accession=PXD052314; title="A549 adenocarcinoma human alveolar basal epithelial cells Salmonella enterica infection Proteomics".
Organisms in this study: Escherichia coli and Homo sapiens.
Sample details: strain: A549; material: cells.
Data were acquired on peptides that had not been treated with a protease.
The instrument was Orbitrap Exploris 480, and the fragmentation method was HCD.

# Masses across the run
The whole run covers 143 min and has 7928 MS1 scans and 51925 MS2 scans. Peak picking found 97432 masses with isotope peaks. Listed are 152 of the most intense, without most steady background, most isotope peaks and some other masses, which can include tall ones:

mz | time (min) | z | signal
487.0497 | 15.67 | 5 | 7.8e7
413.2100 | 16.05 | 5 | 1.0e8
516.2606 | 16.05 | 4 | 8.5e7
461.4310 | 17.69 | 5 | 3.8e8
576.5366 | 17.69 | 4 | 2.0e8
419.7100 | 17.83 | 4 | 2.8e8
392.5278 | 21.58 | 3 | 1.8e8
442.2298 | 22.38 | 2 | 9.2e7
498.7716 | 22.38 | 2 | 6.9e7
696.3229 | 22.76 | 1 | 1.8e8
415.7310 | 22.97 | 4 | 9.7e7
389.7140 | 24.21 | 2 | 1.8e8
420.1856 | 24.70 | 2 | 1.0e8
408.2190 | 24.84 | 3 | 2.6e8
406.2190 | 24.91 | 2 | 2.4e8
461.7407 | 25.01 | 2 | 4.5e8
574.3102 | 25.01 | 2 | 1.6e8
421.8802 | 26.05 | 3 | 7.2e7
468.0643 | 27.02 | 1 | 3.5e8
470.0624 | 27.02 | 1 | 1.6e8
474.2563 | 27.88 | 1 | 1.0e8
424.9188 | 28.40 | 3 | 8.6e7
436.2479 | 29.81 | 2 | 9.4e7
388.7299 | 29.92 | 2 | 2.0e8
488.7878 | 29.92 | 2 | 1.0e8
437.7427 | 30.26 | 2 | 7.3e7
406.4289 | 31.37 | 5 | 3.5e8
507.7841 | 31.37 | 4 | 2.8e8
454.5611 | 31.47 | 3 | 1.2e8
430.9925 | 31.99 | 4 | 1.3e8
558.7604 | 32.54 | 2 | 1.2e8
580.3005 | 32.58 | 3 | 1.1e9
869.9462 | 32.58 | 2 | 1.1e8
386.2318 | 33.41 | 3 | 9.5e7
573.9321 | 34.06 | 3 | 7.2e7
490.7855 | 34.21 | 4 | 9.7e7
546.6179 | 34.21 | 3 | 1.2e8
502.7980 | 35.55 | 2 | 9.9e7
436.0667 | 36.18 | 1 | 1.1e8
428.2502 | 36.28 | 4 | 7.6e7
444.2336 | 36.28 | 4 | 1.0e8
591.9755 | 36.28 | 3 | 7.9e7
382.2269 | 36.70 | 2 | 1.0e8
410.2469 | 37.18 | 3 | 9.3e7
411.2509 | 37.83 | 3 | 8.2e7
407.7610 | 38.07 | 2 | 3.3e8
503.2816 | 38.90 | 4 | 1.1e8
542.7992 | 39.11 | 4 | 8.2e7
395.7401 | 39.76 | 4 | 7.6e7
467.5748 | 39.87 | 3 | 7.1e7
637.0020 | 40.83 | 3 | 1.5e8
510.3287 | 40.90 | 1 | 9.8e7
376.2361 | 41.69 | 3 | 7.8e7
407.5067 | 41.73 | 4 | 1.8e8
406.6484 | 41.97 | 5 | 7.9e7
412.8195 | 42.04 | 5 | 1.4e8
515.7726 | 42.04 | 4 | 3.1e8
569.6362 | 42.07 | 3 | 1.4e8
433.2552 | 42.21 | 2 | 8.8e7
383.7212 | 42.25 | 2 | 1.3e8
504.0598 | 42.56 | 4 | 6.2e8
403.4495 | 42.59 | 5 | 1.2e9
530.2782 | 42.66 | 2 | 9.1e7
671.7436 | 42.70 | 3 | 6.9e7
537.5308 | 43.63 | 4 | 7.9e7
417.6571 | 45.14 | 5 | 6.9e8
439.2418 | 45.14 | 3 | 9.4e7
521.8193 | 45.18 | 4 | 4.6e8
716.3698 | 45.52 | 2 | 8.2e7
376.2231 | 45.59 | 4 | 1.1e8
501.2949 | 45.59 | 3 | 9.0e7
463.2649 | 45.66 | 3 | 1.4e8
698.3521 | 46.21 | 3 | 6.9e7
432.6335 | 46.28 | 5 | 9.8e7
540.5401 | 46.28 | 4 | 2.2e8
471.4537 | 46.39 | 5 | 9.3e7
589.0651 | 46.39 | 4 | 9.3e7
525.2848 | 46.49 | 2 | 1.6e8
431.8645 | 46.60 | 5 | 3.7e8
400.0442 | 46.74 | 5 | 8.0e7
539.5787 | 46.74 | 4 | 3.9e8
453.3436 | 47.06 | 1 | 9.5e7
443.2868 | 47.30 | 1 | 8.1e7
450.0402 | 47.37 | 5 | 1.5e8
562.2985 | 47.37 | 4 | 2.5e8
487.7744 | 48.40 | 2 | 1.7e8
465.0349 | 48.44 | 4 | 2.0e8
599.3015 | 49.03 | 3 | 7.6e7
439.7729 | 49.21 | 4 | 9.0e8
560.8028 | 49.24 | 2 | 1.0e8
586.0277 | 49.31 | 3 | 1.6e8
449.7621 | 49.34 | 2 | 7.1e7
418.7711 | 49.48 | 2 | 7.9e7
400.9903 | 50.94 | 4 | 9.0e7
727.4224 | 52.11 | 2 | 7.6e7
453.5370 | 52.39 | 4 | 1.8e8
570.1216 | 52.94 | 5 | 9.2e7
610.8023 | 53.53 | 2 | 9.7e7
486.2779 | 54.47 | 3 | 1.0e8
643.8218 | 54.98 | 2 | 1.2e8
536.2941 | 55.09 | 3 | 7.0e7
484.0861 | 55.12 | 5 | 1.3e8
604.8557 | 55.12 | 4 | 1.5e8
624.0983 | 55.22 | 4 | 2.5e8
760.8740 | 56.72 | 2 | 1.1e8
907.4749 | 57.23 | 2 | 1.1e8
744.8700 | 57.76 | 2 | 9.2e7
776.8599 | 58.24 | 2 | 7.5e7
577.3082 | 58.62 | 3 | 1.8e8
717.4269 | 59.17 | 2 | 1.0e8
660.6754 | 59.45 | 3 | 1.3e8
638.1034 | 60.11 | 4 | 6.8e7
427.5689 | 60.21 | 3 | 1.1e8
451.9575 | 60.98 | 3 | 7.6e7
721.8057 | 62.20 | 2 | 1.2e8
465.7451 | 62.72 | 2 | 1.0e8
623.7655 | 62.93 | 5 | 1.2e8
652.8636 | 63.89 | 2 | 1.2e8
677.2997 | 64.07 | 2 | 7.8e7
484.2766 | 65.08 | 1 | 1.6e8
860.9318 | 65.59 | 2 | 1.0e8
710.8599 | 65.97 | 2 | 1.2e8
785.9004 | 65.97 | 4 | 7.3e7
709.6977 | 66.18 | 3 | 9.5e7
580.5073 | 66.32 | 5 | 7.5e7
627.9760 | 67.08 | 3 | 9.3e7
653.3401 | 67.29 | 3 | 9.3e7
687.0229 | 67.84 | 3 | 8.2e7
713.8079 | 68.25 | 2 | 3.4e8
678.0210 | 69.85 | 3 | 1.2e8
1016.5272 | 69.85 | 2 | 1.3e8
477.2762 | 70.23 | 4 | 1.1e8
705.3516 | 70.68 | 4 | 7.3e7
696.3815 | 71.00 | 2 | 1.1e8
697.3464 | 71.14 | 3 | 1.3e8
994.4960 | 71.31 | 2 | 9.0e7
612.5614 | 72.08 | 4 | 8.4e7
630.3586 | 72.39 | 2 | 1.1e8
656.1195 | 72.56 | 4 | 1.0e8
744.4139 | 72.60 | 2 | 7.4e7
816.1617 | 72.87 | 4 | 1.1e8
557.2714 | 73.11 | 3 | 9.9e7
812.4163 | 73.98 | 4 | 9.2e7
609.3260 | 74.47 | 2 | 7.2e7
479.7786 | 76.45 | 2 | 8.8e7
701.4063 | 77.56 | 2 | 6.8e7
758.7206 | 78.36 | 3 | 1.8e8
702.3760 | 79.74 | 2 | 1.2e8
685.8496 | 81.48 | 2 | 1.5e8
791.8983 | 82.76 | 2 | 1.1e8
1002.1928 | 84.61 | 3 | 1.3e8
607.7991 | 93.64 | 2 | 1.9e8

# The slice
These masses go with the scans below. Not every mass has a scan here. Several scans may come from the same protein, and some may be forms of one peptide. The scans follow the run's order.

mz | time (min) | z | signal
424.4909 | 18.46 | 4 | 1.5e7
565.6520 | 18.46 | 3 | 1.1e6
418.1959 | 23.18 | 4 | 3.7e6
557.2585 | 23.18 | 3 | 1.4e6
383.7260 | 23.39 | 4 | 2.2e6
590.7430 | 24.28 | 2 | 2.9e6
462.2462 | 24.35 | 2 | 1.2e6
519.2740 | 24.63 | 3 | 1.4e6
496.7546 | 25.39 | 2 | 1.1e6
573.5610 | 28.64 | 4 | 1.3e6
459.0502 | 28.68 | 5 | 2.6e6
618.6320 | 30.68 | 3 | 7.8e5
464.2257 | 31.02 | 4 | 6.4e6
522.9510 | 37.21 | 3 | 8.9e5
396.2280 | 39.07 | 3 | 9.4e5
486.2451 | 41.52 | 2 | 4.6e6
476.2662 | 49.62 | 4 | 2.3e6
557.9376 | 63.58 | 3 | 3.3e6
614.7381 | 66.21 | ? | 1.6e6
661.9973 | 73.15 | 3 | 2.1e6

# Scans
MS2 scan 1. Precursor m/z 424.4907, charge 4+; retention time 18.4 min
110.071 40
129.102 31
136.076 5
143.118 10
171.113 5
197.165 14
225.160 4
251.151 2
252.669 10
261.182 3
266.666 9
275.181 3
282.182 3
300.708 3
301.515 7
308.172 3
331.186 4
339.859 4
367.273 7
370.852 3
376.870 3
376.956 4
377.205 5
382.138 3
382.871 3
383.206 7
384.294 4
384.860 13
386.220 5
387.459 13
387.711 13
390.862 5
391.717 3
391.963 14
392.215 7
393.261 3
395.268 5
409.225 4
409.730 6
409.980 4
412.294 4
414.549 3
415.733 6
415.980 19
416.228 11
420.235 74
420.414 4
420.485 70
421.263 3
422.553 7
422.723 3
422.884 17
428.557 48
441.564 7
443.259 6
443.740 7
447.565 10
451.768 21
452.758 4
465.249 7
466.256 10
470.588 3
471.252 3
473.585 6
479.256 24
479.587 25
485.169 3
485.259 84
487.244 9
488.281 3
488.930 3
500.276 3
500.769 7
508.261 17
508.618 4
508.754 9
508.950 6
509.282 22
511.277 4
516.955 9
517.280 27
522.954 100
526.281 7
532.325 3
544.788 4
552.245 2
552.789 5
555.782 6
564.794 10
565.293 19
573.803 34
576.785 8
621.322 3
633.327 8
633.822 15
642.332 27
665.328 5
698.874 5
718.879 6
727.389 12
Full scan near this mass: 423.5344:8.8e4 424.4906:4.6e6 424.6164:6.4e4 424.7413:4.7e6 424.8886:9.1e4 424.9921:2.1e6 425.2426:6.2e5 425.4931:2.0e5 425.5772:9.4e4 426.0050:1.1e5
Peptide call: KLGIHEDSTNRRRL - secure
Fragment matches:
522.954 → y13³⁺
485.259 → y12³⁺
420.235 → p-NH3⁴⁺
420.485 → p-NH3⁴⁺ iso1
428.557 → y10³⁺
110.071 → imm. H
573.803 → y9²⁺
642.332 → y10²⁺
509.282 → y8²⁺
451.768 → y7²⁺
565.293 → y9-NH3²⁺
633.822 → y10-NH3²⁺
727.389 → y12²⁺
564.794 → y9-H2O²⁺
143.118 → LG-CO internal
466.256 → y11³⁺
266.666 → b5-NH3²⁺
633.327 → y10-H2O²⁺
500.769 → y8-NH3²⁺
301.515 → y7³⁺
443.259 → y7-NH3²⁺
718.879 → y12-NH3²⁺
395.268 → b4-NH3
698.874 → y11²⁺
171.113 → LG internal
339.859 → y8³⁺
225.160 → b2-NH3
412.294 → b4
331.186 → b6-NH3²⁺
500.276 → y8-H2O²⁺
300.708 → y4²⁺
275.181 → b5²⁺
282.182 → b3-NH3
308.172 → GIH internal
382.138 → HED internal
532.325 → b5-NH3
382.871 → y9³⁺
251.151 → IH internal

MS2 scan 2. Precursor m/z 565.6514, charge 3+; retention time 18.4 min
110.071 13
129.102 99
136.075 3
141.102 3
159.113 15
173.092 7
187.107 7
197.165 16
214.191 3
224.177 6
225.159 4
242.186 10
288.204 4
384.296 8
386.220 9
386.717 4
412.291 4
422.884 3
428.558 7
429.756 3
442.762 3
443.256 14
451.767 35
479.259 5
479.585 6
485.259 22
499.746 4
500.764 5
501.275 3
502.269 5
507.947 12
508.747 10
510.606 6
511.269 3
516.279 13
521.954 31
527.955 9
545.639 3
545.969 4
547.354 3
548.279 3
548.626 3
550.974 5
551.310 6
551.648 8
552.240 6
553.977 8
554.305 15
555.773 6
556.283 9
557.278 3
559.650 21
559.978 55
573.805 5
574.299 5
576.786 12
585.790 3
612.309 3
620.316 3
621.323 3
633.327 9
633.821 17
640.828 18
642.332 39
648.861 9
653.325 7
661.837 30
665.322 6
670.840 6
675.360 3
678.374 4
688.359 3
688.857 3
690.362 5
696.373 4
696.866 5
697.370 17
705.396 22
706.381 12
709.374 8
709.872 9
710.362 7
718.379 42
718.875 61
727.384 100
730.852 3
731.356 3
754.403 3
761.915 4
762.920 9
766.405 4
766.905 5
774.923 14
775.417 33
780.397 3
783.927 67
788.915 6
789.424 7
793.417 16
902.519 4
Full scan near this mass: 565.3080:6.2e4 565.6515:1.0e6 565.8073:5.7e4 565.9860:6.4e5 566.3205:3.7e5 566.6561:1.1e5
Same neutral mass as scan 1, at another charge and at about the same time. The peaks in common include that scan's b4, y7²⁺, y9²⁺, y10²⁺, y12²⁺ and y12³⁺.
Peptide call: KLGIHEDSTNRRRL - secure
Fragment matches:
727.384 → y12²⁺
783.927 → y13²⁺
718.875 → y12-NH3²⁺
559.978 → p-NH3³⁺
718.379 → y12-H2O²⁺
642.332 → y10²⁺
451.767 → y7²⁺
775.417 → b7-H2O
485.259 → y12³⁺
559.650 → p-H2O³⁺
633.821 → y10-NH3²⁺
793.417 → b7
774.923 → y13-H2O²⁺
443.256 → y7-NH3²⁺
110.071 → imm. H
242.186 → b2
633.327 → y10-H2O²⁺
384.296 → a4
224.177 → b2-H2O
690.362 → y11-NH3²⁺
573.805 → y9²⁺
500.764 → y8-NH3²⁺
225.159 → b2-NH3
288.204 → y2
902.519 → y7
412.291 → b4
214.191 → a2
442.762 → y7-H2O²⁺
141.102 → b3-H2O²⁺
548.279 → b10²⁺

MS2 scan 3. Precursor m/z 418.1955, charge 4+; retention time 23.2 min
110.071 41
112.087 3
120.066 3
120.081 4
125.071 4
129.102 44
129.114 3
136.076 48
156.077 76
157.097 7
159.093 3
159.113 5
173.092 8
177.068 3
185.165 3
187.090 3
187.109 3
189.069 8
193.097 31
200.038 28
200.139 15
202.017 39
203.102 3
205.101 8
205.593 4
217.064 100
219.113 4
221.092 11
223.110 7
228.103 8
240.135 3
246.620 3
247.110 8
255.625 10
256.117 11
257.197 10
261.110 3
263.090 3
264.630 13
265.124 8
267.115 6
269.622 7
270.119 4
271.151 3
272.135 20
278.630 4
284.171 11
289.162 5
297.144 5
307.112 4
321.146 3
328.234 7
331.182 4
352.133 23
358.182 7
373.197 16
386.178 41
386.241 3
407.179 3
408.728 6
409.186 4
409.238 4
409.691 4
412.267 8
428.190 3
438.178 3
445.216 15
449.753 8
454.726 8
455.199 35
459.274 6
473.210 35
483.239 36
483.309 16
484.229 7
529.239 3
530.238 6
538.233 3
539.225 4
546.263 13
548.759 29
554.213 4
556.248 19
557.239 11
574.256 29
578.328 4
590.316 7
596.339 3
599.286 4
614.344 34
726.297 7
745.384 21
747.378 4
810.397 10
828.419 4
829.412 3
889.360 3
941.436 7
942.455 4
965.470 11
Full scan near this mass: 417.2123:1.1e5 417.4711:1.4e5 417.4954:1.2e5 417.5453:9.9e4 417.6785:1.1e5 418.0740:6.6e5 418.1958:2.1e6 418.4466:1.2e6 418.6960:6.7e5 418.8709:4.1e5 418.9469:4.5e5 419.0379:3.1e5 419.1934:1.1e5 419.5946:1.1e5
Peptide call: RDNSTMGYMMAKKH - secure
Fragment matches:
156.077 → y1
136.076 → imm. Y
386.178 → b3
110.071 → imm. H
483.239 → y8²⁺
455.199 → b4-H2O
473.210 → b4
614.344 → y5
193.097 → GY-CO internal
548.759 → y9²⁺
574.256 → b5
352.133 → MGY internal
745.384 → y6
272.135 → b2
556.248 → b5-H2O
373.197 → y6²⁺
483.309 → y4
445.216 → a4
200.139 → AK internal
546.263 → a5
221.092 → GY internal
284.171 → y2
965.470 → y8
257.197 → KK internal
412.267 → y3
454.726 → y7²⁺
228.103 → b4-H2O²⁺
189.069 → MG internal
328.234 → AKK internal
358.182 → a3
459.274 → MAKK internal
278.630 → b5-H2O²⁺
331.182 → MAK internal
599.286 → y10²⁺
112.087 → imm. R-NH3
129.114 → a1
263.090 → MM internal

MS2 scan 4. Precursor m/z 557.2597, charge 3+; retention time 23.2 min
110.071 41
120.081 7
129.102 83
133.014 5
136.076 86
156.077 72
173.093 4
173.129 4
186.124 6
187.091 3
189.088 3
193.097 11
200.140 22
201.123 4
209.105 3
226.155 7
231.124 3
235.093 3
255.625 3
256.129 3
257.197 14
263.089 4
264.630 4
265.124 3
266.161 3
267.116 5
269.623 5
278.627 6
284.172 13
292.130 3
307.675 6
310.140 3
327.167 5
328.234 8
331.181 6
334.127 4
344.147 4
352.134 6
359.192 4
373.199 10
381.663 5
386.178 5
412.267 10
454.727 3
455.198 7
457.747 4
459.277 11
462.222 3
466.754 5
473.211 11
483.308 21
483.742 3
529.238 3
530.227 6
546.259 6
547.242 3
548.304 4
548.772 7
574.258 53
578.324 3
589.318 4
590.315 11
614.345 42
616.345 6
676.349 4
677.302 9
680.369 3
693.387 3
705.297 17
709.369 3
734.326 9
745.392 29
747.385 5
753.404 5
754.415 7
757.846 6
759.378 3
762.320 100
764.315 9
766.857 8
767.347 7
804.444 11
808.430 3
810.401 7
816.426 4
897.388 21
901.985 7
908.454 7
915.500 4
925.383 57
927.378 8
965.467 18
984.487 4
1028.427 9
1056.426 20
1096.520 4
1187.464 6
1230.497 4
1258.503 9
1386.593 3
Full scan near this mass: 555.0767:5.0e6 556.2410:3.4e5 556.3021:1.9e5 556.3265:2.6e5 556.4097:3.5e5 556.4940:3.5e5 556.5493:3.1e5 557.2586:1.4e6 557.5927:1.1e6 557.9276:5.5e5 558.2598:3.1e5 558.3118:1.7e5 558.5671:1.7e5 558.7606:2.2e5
Same neutral mass as scan 3, in a different charge state and at about the same time. The peaks in common include scan 3's y2, y3, y4, y5, y6, y6²⁺, y7²⁺ and y8.
Peptide call: RDNSTMGYMMAKKH - secure
Fragment matches:
762.320 → b7
136.076 → imm. Y
156.077 → y1
925.383 → b8
574.258 → b5
614.345 → y5
110.071 → imm. H
745.392 → y6
200.140 → AK internal
483.308 → y4
897.388 → a8
1056.426 → b9
965.467 → y8
705.297 → b6
257.197 → KK internal
284.172 → y2
473.211 → b4
459.277 → MAKK internal
373.199 → y6²⁺
412.267 → y3
1028.427 → a9
677.302 → a6
1258.503 → b11
734.326 → a7
328.234 → AKK internal
455.198 → b4-H2O
908.454 → y7
1187.464 → b10
307.675 → y5²⁺
546.259 → a5
278.627 → b5-H2O²⁺
757.846 → b13²⁺
331.181 → MAK internal
352.134 → MGY internal
381.663 → b7²⁺
386.178 → b3
334.127 → MMA internal
344.147 → b6-H2O²⁺
263.089 → MM internal
1096.520 → y9
266.161 → y2-H2O
235.093 → MM-CO internal
462.222 → MMAK internal
1386.593 → b12
189.088 → ST internal
454.727 → y7²⁺

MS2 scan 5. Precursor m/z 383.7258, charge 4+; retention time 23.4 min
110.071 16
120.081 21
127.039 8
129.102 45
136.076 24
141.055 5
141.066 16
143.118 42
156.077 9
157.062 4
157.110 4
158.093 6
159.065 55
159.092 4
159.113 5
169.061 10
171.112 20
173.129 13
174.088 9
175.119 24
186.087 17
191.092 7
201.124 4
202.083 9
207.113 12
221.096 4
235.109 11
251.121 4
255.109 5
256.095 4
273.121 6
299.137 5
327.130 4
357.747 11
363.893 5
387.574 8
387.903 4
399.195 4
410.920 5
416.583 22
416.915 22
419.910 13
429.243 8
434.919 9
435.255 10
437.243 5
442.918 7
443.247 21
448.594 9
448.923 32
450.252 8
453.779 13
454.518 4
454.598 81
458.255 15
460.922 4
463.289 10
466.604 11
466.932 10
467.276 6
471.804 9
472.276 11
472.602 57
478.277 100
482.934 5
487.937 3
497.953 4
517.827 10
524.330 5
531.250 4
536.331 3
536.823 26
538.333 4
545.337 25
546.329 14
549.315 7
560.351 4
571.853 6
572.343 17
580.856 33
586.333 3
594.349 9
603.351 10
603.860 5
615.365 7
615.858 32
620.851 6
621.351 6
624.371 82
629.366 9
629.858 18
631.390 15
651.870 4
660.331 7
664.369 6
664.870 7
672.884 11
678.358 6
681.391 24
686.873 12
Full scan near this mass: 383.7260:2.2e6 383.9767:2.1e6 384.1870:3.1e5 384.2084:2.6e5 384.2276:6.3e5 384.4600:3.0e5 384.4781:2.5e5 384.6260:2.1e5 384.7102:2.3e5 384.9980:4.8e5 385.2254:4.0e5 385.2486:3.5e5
Peptide call: VANSAFVERVRKR - secure
Fragment matches:
478.277 → y12³⁺
624.371 → y10²⁺
454.598 → y11³⁺
143.118 → a2
580.856 → y9²⁺
615.858 → y10-NH3²⁺
536.823 → y8-NH3²⁺
545.337 → y8²⁺
175.119 → y1
681.391 → y11²⁺
416.915 → y10³⁺ iso1
416.583 → y10³⁺
120.081 → imm. F
171.112 → b2
186.087 → AN internal
572.343 → y9-NH3²⁺
357.747 → y5²⁺
672.884 → y11-NH3²⁺
463.289 → y7-NH3²⁺
471.804 → y7²⁺
174.088 → NS-CO internal
202.083 → NS internal
387.574 → y9³⁺
615.365 → y10-H2O²⁺
273.121 → ANS internal
158.093 → y1-NH3
571.853 → y9-H2O²⁺
255.109 → ANS-H2O internal
363.893 → y8³⁺
157.110 → y1-H2O
536.331 → y8-H2O²⁺

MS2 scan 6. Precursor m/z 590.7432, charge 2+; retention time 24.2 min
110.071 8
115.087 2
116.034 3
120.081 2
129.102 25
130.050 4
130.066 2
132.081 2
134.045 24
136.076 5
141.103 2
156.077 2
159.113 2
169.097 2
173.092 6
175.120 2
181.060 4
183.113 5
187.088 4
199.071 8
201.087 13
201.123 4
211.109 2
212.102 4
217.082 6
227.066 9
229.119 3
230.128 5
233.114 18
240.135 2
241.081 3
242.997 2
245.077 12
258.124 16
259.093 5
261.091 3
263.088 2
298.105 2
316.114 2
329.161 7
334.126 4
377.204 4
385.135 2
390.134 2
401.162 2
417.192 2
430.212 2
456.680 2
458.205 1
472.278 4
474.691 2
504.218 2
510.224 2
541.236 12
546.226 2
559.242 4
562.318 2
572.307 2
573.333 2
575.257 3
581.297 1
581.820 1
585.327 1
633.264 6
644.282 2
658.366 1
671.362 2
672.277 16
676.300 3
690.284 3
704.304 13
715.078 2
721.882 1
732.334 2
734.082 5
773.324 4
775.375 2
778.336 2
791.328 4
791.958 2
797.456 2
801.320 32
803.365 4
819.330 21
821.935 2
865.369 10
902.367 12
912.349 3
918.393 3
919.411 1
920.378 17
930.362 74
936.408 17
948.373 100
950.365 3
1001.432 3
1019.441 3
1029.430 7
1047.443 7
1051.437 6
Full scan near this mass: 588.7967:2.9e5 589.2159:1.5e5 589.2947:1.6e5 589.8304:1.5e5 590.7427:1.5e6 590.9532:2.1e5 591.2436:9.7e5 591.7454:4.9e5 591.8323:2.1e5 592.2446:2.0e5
Peptide call: EDASRMEEVD - secure
Fragment matches:
948.373 → b8
930.362 → b8-H2O
801.320 → b7-H2O
134.045 → y1
819.330 → b7
233.114 → y2
936.408 → y8
920.378 → a8
672.277 → b6-H2O
245.077 → b2
541.236 → b5-H2O
865.369 → y7
227.066 → b2-H2O
1047.443 → b9
1029.430 → b9-H2O
1051.437 → y9
217.082 → a2
259.093 → EE internal
201.123 → EV-CO internal
559.242 → b5
1019.441 → a9
918.393 → y8-H2O
690.284 → b6
229.119 → EV internal
241.081 → EE-H2O internal
116.034 → y1-H2O
261.091 → ME internal
778.336 → y6
298.105 → b3-H2O
390.134 → MEE internal
474.691 → b8²⁺
385.135 → b4-H2O
401.162 → b7-H2O²⁺
316.114 → b3
211.109 → EV-H2O internal
417.192 → RME internal

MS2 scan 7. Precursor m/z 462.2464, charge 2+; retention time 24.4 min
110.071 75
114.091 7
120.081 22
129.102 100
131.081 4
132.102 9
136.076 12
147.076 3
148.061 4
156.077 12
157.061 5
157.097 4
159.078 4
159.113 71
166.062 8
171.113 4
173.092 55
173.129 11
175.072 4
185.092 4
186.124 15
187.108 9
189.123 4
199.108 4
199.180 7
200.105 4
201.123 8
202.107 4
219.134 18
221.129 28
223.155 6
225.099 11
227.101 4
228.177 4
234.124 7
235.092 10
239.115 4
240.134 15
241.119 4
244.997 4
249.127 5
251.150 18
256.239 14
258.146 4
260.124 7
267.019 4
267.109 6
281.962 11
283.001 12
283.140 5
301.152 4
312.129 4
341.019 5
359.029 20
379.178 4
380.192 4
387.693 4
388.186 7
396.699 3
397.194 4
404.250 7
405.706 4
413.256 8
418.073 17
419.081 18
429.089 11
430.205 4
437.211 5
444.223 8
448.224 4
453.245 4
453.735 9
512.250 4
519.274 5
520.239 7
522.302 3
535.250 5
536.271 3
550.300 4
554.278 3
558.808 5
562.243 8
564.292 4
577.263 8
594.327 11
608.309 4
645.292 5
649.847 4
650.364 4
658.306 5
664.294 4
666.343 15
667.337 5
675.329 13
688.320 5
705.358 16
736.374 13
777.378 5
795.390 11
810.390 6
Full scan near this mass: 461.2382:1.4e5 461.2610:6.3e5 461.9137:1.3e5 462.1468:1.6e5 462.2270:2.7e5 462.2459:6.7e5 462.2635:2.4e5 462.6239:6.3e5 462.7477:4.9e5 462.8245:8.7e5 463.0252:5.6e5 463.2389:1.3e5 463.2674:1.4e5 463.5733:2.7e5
Peptide call: KEFDGKSL - secure
Fragment matches:
120.081 → imm. F
219.134 → y2
705.358 → b6
666.343 → y6
240.134 → b2-H2O
795.390 → y7
132.102 → y1
453.735 → p-NH3²⁺
201.123 → y2-H2O
577.263 → b5
388.186 → b3-NH3
520.239 → b4
114.091 → y1-H2O
404.250 → y4
777.378 → y7-H2O
519.274 → y5
453.245 → p-H2O²⁺
387.693 → b7-H2O²⁺
258.146 → b2
241.119 → b2-NH3
396.699 → b7²⁺

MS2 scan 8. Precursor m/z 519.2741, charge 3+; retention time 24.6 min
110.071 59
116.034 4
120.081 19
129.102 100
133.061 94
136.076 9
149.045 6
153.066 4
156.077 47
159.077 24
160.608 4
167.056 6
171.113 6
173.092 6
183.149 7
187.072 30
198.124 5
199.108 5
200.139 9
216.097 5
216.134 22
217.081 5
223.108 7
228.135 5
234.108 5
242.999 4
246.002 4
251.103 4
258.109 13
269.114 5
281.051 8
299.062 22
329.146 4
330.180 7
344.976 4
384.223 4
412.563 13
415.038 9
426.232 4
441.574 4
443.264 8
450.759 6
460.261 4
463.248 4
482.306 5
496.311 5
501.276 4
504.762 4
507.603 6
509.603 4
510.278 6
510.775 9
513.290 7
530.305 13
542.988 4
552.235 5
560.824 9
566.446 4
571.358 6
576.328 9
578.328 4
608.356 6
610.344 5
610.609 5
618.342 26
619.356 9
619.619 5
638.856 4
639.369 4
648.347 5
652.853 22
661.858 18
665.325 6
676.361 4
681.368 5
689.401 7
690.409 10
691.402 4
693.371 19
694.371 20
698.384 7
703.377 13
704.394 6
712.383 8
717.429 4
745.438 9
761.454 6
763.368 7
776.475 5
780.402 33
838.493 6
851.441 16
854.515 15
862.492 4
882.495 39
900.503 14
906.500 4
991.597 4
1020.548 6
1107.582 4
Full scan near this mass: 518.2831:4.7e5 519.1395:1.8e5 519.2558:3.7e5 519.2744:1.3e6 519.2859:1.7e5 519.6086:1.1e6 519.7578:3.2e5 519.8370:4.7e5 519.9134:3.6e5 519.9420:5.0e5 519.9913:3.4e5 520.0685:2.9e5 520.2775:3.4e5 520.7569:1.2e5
Peptide call: SKNLKLGIHEDSTN - secure
Fragment matches:
133.061 → y1
110.071 → imm. H
618.342 → b11²⁺
652.853 → b12-H2O²⁺
216.134 → b2
661.858 → b12²⁺
703.377 → b13-H2O²⁺
560.824 → b10²⁺
712.383 → b13²⁺
443.264 → b4
330.180 → b3
571.358 → b5
216.097 → y2-H2O
217.081 → y2-NH3
496.311 → b9²⁺
234.108 → y2
199.108 → b2-NH3
198.124 → b2-H2O
116.034 → y1-NH3
426.232 → b4-NH3
991.597 → b9
Looks chimeric with: DAASYQRLN (2+), giving b2 187.072, b3 258.109, y4 530.305, y5 693.371, y6 780.402, y7 851.441

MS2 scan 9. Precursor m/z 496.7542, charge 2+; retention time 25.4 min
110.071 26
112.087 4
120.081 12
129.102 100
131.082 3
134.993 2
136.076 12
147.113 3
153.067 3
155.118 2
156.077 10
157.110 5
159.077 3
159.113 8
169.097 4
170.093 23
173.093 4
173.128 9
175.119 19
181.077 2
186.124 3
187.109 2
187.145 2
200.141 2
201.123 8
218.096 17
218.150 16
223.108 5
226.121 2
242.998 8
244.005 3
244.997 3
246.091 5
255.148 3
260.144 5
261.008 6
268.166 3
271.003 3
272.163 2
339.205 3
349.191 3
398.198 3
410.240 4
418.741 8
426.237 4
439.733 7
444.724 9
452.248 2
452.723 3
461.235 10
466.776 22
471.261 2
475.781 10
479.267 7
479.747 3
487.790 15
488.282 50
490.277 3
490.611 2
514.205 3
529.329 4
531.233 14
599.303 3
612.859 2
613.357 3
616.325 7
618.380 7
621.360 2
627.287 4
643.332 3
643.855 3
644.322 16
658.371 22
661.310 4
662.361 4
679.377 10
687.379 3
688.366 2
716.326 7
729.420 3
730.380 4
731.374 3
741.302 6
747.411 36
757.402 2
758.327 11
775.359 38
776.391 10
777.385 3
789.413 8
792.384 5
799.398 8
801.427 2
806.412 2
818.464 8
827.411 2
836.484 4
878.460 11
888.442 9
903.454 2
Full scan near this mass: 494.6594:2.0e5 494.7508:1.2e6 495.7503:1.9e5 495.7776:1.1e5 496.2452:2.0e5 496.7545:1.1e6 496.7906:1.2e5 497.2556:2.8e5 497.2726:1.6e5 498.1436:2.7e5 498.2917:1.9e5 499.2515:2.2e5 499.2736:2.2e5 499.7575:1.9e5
Peptide call: NMERIMKA - secure
Fragment matches:
775.359 → b6
747.411 → y6
218.096 → a2
218.150 → y2
644.322 → b5
531.233 → b4
758.327 → b6-NH3
878.460 → y7
201.123 → y2-NH3
616.325 → a5
439.733 → y7²⁺
618.380 → y5
246.091 → b2
627.287 → b5-NH3
529.329 → RIMK internal
112.087 → imm. R-NH3
349.191 → y3
514.205 → b4-NH3
903.454 → b7
200.141 → y2-H2O

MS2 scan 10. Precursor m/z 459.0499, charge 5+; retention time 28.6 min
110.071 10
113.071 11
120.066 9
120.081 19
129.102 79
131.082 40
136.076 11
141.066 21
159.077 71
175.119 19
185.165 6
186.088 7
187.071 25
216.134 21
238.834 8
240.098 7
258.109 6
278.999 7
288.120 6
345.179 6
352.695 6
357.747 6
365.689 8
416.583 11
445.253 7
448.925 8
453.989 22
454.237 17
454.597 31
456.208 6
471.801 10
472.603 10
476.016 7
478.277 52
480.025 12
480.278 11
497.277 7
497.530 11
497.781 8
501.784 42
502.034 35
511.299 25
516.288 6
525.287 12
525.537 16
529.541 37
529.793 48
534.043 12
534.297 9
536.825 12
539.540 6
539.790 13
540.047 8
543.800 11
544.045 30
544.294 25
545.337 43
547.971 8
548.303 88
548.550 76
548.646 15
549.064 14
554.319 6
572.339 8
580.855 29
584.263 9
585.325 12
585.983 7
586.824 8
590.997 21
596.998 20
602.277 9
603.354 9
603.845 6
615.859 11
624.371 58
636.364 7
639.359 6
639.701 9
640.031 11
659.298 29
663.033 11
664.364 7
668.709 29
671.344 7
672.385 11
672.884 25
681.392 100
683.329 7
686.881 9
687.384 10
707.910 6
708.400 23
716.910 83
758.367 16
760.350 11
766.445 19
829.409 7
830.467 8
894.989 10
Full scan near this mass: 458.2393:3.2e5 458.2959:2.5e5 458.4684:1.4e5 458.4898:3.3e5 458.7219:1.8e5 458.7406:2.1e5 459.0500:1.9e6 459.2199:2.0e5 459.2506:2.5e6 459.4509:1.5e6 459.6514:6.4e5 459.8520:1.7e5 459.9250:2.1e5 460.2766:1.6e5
Compared with scan 5, the neutral mass is about 759.34 Da heavier. Recurring here: scan 5's y7²⁺, y8²⁺, y9²⁺, y10²⁺, y10³⁺, y11²⁺, y11³⁺ and y12³⁺.
Peptide call: TGESKEQVANSAFVERVRKR - secure
Fragment matches:
681.392 → y11²⁺
716.910 → y12²⁺
159.077 → b2
624.371 → y10²⁺
478.277 → y12³⁺
545.337 → y8²⁺
131.082 → a2
454.597 → y11³⁺
580.855 → y9²⁺
668.709 → y17³⁺
511.299 → y13³⁺
187.071 → GE internal
672.884 → y11-NH3²⁺
708.400 → y12-NH3²⁺
141.066 → b2-H2O
216.134 → SK internal
596.998 → y15³⁺
120.081 → imm. F
766.445 → y13²⁺
175.119 → y1
536.825 → y8-NH3²⁺
416.583 → y10³⁺
615.859 → y10-NH3²⁺
640.031 → y16³⁺ iso1
672.385 → y11-H2O²⁺
760.350 → b7
471.801 → y7²⁺
894.989 → y15²⁺
639.701 → y16³⁺
238.834 → y5³⁺
572.339 → y9-NH3²⁺
830.467 → y14²⁺
186.088 → AN internal
240.098 → EQ-H2O internal
357.747 → y5²⁺
345.179 → ESK internal
707.910 → y12-H2O²⁺
258.109 → EQ internal
288.120 → b3

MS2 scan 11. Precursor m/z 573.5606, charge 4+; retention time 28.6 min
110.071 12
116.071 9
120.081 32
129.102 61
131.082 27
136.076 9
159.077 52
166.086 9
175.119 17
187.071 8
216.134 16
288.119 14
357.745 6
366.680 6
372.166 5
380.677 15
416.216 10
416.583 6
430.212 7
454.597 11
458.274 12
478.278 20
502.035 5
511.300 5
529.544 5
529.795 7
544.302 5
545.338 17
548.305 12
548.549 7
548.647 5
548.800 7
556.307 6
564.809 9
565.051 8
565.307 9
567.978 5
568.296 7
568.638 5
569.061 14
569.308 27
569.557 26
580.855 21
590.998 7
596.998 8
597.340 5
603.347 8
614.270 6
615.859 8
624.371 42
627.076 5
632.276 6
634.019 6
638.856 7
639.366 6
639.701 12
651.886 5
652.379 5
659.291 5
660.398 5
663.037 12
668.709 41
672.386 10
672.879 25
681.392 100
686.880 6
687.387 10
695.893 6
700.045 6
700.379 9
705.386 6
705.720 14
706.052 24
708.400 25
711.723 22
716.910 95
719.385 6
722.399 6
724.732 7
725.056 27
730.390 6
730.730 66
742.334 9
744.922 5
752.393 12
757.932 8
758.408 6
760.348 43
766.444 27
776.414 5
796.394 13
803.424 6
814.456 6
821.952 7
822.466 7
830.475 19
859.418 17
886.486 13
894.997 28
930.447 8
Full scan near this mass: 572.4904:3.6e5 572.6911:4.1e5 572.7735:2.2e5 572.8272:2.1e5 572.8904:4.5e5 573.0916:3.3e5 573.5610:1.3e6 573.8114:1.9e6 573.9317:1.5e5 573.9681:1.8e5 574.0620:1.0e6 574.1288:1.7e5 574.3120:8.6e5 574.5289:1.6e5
The same neutral mass as scan 10, at another charge and at about the same time. Recurring here: scan 10's y12³⁺, y13²⁺, y13³⁺, y14²⁺, y15²⁺, y15³⁺, y16³⁺ and y17³⁺.
Peptide call: TGESKEQVANSAFVERVRKR - secure
Fragment matches:
681.392 → y11²⁺
716.910 → y12²⁺
730.730 → y19³⁺
159.077 → b2
760.348 → b7
624.371 → y10²⁺
668.709 → y17³⁺
120.081 → imm. F
894.997 → y15²⁺
766.444 → y13²⁺
569.308 → p-NH3⁴⁺
131.082 → a2
569.557 → p-NH3⁴⁺ iso1
708.400 → y12-NH3²⁺
672.879 → y11-NH3²⁺
711.723 → y18³⁺
580.855 → y9²⁺
478.278 → y12³⁺
830.475 → y14²⁺
859.418 → b8
175.119 → y1
545.338 → y8²⁺
216.134 → SK internal
380.677 → b7²⁺
569.061 → p-H2O⁴⁺
288.119 → b3
886.486 → y15-NH3²⁺
639.701 → y16³⁺
454.597 → y11³⁺
672.386 → y11-H2O²⁺
742.334 → b7-H2O
596.998 → y15³⁺
187.071 → GE internal
615.859 → y10-NH3²⁺
930.447 → b9
757.932 → y13-NH3²⁺
430.212 → b8²⁺
416.583 → y10³⁺
357.745 → y5²⁺
372.166 → b7-NH3²⁺
511.300 → y13³⁺

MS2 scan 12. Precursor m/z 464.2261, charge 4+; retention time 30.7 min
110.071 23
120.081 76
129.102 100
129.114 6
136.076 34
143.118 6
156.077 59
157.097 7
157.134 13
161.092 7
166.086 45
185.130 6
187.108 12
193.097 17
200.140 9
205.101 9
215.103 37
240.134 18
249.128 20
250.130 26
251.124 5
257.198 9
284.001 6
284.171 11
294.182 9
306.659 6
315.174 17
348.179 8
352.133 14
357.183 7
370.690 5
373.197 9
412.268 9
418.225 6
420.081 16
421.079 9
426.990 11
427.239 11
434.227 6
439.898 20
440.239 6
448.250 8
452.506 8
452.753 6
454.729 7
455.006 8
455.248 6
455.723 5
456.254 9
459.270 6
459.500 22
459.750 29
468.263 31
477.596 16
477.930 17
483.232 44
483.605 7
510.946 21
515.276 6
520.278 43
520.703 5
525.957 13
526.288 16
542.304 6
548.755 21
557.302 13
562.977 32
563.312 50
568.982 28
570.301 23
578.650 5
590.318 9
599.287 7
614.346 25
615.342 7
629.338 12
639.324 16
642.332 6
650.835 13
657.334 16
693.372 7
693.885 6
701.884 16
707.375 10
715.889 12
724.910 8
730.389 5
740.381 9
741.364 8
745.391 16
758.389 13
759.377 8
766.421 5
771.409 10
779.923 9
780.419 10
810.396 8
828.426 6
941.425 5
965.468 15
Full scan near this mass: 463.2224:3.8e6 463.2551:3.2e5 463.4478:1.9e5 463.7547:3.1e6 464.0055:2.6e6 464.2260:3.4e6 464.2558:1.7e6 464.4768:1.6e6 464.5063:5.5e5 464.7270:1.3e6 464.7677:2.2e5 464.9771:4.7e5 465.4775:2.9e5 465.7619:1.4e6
Compared with scan 4, this peptide measures about 184.12 Da heavier. Shared peaks include scan 4's y1, y2, y3, y5, y6, y6²⁺, y7²⁺ and y8. Shifted by that mass: scan 4's b3 to 570.301 (b5 here), b4 to 657.334 (b6 here), b5 to 758.389 (b7 here).
Peptide call: ALRDNSTMGYMMAKKH - secure
Fragment matches:
156.077 → y1
483.232 → y8²⁺
136.076 → imm. Y
614.346 → y5
570.301 → b5
110.071 → imm. H
548.755 → y9²⁺
639.324 → b6-H2O
745.391 → y6
657.334 → b6
965.468 → y8
352.133 → MGY internal
758.389 → b7
157.134 → a2
629.338 → a6
284.171 → y2
373.197 → y6²⁺
740.381 → b7-H2O
412.268 → y3
456.254 → b4
741.364 → b7-NH3
599.287 → y10²⁺
454.729 → y7²⁺
542.304 → a5
185.130 → b2
129.114 → imm. R
370.690 → b7-H2O²⁺
730.389 → a7

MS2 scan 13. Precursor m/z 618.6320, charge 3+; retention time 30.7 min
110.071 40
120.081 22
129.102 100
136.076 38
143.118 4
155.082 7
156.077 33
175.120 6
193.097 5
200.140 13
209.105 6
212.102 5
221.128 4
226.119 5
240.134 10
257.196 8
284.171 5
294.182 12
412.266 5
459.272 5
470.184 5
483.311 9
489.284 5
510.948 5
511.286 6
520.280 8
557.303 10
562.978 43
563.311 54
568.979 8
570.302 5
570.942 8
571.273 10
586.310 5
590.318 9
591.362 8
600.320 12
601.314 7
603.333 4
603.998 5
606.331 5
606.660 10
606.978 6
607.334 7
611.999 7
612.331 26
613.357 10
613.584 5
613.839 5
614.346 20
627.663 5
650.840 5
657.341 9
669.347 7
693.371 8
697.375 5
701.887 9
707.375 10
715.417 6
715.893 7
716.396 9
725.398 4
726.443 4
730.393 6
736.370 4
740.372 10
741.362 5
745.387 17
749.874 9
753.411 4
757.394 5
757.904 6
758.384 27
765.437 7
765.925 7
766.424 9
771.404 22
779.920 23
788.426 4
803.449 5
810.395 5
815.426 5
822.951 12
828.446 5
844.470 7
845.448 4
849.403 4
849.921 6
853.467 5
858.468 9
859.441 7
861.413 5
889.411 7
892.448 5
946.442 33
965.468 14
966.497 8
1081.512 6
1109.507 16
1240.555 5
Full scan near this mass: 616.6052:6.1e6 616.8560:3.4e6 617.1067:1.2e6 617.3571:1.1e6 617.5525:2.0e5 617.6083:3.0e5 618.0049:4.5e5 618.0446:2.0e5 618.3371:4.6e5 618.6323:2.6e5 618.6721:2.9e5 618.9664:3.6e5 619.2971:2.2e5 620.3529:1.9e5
Same neutral mass as scan 12, at another charge and at about the same time. The peaks in common include that scan's b6, b7, y1, y2, y3, y5, y6 and y8.
Peptide call: ALRDNSTMGYMMAKKH - secure
Fragment matches:
110.071 → imm. H
136.076 → imm. Y
946.442 → b9
156.077 → y1
758.384 → b7
614.346 → y5
745.387 → y6
1109.507 → b10
965.468 → y8
740.372 → b7-H2O
657.341 → b6
483.311 → y4
889.411 → b8
1081.512 → a10
849.921 → b15²⁺
284.171 → y2
741.362 → b7-NH3
412.266 → y3
1240.555 → b11
570.302 → b5

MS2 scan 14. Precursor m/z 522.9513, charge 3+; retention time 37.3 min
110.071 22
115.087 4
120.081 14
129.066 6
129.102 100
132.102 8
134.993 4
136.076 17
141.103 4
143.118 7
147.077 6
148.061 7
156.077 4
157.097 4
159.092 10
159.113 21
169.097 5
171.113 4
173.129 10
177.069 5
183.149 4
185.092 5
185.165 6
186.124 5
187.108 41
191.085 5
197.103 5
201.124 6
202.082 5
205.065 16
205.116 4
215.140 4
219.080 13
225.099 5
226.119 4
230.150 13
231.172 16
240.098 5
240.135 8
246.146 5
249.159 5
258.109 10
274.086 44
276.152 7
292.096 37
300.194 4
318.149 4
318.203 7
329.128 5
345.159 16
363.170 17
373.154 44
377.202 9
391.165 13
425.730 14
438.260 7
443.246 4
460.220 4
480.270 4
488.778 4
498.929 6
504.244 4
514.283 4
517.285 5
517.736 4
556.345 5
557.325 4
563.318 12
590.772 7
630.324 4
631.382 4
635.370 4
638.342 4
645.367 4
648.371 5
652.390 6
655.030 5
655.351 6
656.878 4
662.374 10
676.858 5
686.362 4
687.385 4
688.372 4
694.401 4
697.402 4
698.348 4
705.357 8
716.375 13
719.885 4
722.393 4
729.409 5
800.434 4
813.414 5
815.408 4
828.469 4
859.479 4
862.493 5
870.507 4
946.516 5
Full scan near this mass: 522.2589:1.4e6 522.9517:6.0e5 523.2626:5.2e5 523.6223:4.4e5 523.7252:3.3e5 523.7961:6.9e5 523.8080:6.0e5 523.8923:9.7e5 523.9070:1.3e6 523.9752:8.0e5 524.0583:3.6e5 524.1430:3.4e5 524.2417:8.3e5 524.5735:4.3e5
Peptide call: KEFDGKSLVSVTKE - probable
Fragment matches:
120.081 → imm. F
230.150 → a2
662.374 → y6
377.202 → y3
240.135 → b2-H2O
705.357 → b6
148.061 → y1
276.152 → y2
655.351 → y12²⁺
862.493 → y8
517.285 → p-NH3³⁺
719.885 → y13²⁺

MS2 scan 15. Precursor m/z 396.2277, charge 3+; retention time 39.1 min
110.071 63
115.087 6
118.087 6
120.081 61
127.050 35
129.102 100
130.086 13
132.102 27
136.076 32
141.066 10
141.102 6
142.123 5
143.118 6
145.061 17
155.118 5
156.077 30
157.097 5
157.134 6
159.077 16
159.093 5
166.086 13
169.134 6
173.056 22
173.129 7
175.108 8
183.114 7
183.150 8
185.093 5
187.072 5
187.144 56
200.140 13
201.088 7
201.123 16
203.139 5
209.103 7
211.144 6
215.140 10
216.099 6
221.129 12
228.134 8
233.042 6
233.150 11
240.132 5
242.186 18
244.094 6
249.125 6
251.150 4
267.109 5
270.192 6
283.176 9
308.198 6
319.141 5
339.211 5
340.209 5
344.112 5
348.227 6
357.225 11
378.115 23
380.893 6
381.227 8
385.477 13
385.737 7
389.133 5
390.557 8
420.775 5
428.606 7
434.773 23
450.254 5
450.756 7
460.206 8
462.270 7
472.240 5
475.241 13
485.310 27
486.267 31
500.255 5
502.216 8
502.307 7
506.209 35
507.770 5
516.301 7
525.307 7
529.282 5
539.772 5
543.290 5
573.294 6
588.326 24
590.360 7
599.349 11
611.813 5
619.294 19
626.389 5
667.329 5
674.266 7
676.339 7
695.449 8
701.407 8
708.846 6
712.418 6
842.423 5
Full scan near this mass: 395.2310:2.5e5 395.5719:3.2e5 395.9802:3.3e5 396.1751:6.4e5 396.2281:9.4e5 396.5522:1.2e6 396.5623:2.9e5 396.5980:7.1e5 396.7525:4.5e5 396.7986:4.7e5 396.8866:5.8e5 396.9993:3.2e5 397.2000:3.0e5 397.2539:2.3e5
Peptide call: RLSELLRYH - secure
Fragment matches:
110.071 → imm. H
136.076 → imm. Y
486.267 → b4
156.077 → y1
588.326 → y4
434.773 → b7²⁺
475.241 → y3
357.225 → b3
599.349 → b5
390.557 → p-NH3³⁺
701.407 → y5
516.301 → b8²⁺
270.192 → b2
339.211 → b3-H2O
319.141 → y2

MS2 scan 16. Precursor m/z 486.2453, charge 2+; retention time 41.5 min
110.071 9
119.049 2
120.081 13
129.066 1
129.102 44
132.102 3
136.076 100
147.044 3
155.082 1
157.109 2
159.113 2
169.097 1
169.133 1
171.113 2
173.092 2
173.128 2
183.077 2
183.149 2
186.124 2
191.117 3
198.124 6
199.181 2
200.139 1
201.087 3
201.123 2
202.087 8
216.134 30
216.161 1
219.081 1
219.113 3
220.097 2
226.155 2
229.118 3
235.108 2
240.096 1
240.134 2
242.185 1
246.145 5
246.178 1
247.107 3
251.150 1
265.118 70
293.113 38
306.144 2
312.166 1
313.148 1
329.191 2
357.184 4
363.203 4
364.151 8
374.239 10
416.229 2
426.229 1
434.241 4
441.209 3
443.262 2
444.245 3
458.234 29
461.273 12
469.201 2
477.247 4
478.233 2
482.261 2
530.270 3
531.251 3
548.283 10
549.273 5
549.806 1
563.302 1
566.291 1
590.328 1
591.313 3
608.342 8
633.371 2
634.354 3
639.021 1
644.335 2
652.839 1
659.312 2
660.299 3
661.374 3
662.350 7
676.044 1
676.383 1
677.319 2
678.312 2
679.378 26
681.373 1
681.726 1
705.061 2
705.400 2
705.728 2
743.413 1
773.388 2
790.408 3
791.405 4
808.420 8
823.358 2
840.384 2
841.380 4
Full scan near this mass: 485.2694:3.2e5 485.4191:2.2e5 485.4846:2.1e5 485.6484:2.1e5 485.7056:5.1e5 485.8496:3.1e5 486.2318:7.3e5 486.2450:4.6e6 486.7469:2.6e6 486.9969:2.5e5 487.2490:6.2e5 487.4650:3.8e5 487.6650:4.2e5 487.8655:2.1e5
Peptide call: YEAFSKNL - secure
Fragment matches:
136.076 → imm. Y
265.118 → a2
293.113 → b2
216.134 → SK internal
679.378 → y6
120.081 → imm. F
461.273 → y4
374.239 → y3
808.420 → y7
608.342 → y5
364.151 → b3
662.350 → y6-NH3
198.124 → SK-H2O internal
246.145 → y2
363.203 → FSK internal
434.241 → AFSK internal
477.247 → FSKN internal
132.102 → y1
444.245 → y4-NH3
661.374 → y6-H2O
219.113 → AF internal
591.313 → y5-NH3
790.408 → y7-H2O
191.117 → AF-CO internal
201.087 → EA internal
229.118 → y2-NH3
306.144 → AFS internal
840.384 → b7
173.092 → EA-CO internal
443.262 → y4-H2O
235.108 → FS internal
823.358 → b7-NH3
183.077 → EA-H2O internal
590.328 → y5-H2O

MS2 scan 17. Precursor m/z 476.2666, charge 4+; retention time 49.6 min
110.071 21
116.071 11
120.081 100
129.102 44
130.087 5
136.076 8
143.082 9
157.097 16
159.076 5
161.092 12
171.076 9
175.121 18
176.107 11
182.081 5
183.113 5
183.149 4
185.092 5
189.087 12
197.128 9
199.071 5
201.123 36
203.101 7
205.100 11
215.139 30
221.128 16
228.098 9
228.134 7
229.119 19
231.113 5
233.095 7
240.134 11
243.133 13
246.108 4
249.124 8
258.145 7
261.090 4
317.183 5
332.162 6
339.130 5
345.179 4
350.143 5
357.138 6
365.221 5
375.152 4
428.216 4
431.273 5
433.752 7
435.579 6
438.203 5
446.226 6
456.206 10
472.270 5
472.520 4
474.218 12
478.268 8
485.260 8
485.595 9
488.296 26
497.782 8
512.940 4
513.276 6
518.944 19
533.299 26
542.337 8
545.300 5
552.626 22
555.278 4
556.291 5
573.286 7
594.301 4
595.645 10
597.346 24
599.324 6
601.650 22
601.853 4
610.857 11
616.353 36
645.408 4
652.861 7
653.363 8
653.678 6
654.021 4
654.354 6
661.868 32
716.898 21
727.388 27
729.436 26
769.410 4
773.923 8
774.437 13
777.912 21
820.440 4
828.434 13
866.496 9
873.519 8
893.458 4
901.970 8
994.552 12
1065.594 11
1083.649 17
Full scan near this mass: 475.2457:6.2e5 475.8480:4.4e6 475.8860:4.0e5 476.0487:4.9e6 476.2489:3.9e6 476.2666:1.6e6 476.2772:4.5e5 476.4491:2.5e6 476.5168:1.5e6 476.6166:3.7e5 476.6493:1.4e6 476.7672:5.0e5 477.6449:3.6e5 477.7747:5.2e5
Peptide call: LEINPDHPIVETLRQK - secure
Fragment matches:
129.102 → y1-H2O
215.139 → a2
727.388 → b13-H2O²⁺
110.071 → imm. H
716.898 → y12²⁺
1083.649 → y9
774.437 → y6
243.133 → b2
610.857 → y10²⁺
773.923 → y13²⁺
542.337 → y9²⁺
873.519 → y7
478.268 → y12³⁺
258.145 → y2-NH3
556.291 → b10-NH3²⁺
130.087 → y1-NH3
431.273 → y3
601.853 → y10-H2O²⁺
645.408 → y5
Looks chimeric with: VESTGVFTTMEKAGAHLQGGAKR (5+), giving b2 229.119, b5 474.218, y5 488.296, b6 573.286, y6 616.353, y7 729.436, y8 866.496, y10 994.552, y11 1065.594

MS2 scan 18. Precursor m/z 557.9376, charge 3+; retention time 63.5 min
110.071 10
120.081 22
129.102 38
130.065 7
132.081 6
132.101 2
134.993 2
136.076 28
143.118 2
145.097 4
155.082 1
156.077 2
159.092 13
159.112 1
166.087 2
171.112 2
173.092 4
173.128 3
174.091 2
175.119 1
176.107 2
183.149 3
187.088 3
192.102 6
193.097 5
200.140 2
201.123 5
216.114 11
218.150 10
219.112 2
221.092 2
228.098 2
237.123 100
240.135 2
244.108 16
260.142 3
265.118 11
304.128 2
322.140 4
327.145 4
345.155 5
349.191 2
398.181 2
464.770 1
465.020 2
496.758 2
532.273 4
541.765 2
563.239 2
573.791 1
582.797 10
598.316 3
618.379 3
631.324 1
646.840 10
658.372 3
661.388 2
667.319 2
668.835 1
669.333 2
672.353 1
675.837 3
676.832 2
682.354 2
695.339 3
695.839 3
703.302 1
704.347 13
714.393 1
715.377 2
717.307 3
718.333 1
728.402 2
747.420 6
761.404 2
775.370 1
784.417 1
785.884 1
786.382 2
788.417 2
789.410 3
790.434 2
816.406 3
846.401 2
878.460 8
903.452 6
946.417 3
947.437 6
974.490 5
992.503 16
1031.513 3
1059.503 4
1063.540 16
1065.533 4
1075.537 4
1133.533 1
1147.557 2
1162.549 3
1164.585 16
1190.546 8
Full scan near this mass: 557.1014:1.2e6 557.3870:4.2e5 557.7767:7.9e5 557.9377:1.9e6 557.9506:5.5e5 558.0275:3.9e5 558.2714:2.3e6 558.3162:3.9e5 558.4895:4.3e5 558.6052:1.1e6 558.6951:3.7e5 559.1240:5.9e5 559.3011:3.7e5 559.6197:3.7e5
Relative to scan 9, the neutral mass is about 679.30 Da heavier. The peaks in common include that scan's y2, y3, y5, y6 and y7.
Peptide call: TYGWTANMERIMKA - secure
Fragment matches:
237.123 → a2
136.076 → imm. Y
1164.585 → y10
244.108 → GW internal
992.503 → y8
1063.540 → y9
704.347 → y12²⁺
159.092 → imm. W
216.114 → GW-CO internal
265.118 → b2
582.797 → y10²⁺
218.150 → y2
878.460 → y7
747.420 → y6
193.097 → YG-CO internal
201.123 → y2-NH3
345.155 → GWT internal
974.490 → y8-H2O
145.097 → TA-CO internal
322.140 → b3
532.273 → y9²⁺
173.092 → TA internal
327.145 → GWT-H2O internal
695.839 → y12-NH3²⁺
618.379 → y5
675.837 → y11²⁺
260.142 → MK internal
695.339 → y12-H2O²⁺
1147.557 → y10-NH3
349.191 → y3
304.128 → b3-H2O
667.319 → y11-NH3²⁺
496.758 → y8²⁺
200.140 → y2-H2O
221.092 → YG internal
786.382 → y13²⁺ iso1
573.791 → y10-H2O²⁺
155.082 → TA-H2O internal
785.884 → y13²⁺

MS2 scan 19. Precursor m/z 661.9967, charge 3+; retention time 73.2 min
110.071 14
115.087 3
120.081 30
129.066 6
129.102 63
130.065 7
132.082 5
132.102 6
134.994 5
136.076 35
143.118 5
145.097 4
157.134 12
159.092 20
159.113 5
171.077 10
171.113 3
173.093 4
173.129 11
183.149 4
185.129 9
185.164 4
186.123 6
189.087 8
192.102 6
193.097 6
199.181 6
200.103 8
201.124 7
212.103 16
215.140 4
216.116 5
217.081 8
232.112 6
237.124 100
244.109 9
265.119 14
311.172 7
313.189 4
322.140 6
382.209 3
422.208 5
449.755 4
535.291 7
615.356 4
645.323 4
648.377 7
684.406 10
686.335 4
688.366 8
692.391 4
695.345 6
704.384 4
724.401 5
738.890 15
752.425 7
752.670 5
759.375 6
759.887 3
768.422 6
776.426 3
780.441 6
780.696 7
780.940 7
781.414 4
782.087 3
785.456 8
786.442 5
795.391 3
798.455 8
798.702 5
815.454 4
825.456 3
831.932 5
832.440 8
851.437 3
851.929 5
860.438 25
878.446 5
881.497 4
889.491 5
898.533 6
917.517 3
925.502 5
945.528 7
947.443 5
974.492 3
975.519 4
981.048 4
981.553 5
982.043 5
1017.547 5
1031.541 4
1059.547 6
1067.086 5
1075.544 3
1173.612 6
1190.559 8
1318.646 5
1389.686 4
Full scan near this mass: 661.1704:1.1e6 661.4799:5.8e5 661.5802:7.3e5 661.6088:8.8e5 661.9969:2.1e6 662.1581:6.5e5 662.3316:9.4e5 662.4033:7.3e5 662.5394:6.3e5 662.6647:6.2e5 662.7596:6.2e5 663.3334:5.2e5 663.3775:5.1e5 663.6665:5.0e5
Relative to scan 18, this peptide measures about 312.18 Da heavier. Recurring here: scan 18's b2 and b3. Moved by the same mass, divided by the ion's charge: scan 18's y9²⁺ to 688.366 (y12²⁺ here), y10²⁺ to 738.890 (y13²⁺ here), y11²⁺ to 831.932 (y14²⁺ here), y12²⁺ to 860.438 (y15²⁺ here).
Peptide call: TYGWTANMERIMKAQAL - probable
Fragment matches:
237.124 → a2
136.076 → imm. Y
860.438 → y15²⁺
159.092 → imm. W
738.890 → y13²⁺
265.119 → b2
185.129 → y2-H2O
832.440 → y14²⁺ iso1
688.366 → y12²⁺
1173.612 → y10-NH3
322.140 → b3
132.102 → y1
831.932 → y14²⁺
851.929 → y15-NH3²⁺
313.189 → y3-H2O
851.437 → y15-H2O²⁺

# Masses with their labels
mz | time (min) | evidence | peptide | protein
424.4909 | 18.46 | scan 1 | KLGIHEDSTNRRRL | HSP90AB1
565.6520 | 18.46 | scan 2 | KLGIHEDSTNRRRL | HSP90AB1
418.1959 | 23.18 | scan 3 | RDNSTMGYMMAKKH | HSP90AB1 (or a close relative)
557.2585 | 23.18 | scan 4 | RDNSTMGYMMAKKH | HSP90AB1 (or a close relative)
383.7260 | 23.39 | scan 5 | VANSAFVERVRKR | HSP90AB1
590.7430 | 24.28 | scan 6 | EDASRMEEVD | HSP90AB1 (or a close relative)
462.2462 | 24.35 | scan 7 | KEFDGKSL | HSP90AB1 (or a close relative)
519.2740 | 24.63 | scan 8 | SKNLKLGIHEDSTN | HSP90AB1
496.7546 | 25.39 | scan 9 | NMERIMKA | HSP90AB1 (or a close relative)
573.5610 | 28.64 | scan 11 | TGESKEQVANSAFVERVRKR | HSP90AB1
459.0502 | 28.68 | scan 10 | TGESKEQVANSAFVERVRKR | HSP90AB1
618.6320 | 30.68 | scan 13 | ALRDNSTMGYMMAKKH | HSP90AB1 (or a close relative)
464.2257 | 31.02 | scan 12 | ALRDNSTMGYMMAKKH | HSP90AB1 (or a close relative)
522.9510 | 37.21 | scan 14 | KEFDGKSLVSVTKE | HSP90AB1 (or a close relative)
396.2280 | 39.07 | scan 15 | RLSELLRYH | HSP90AB1
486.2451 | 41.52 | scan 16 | YEAFSKNL | HSP90AB1
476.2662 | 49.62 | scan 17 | LEINPDHPIVETLRQK | HSP90AB1
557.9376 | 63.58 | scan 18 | TYGWTANMERIMKA | HSP90AB1 (or a close relative)
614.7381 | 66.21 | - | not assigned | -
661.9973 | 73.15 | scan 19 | TYGWTANMERIMKAQAL | HSP90AB1 (or a close relative)

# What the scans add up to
- Scans 1, 2, 3, 4, 5, 6, 7, 8, 9, 10, 11, 12, 13, 14, 15, 16, 17, 18 and 19: 15 peptides of Heat shock protein HSP 90-beta (HSP90AB1, P08238). These scans cover residues 430-458, 487-506, 526-539, 595-641 and 715-724 of its 724 residues. 8 of the peptides could also come from a close relative.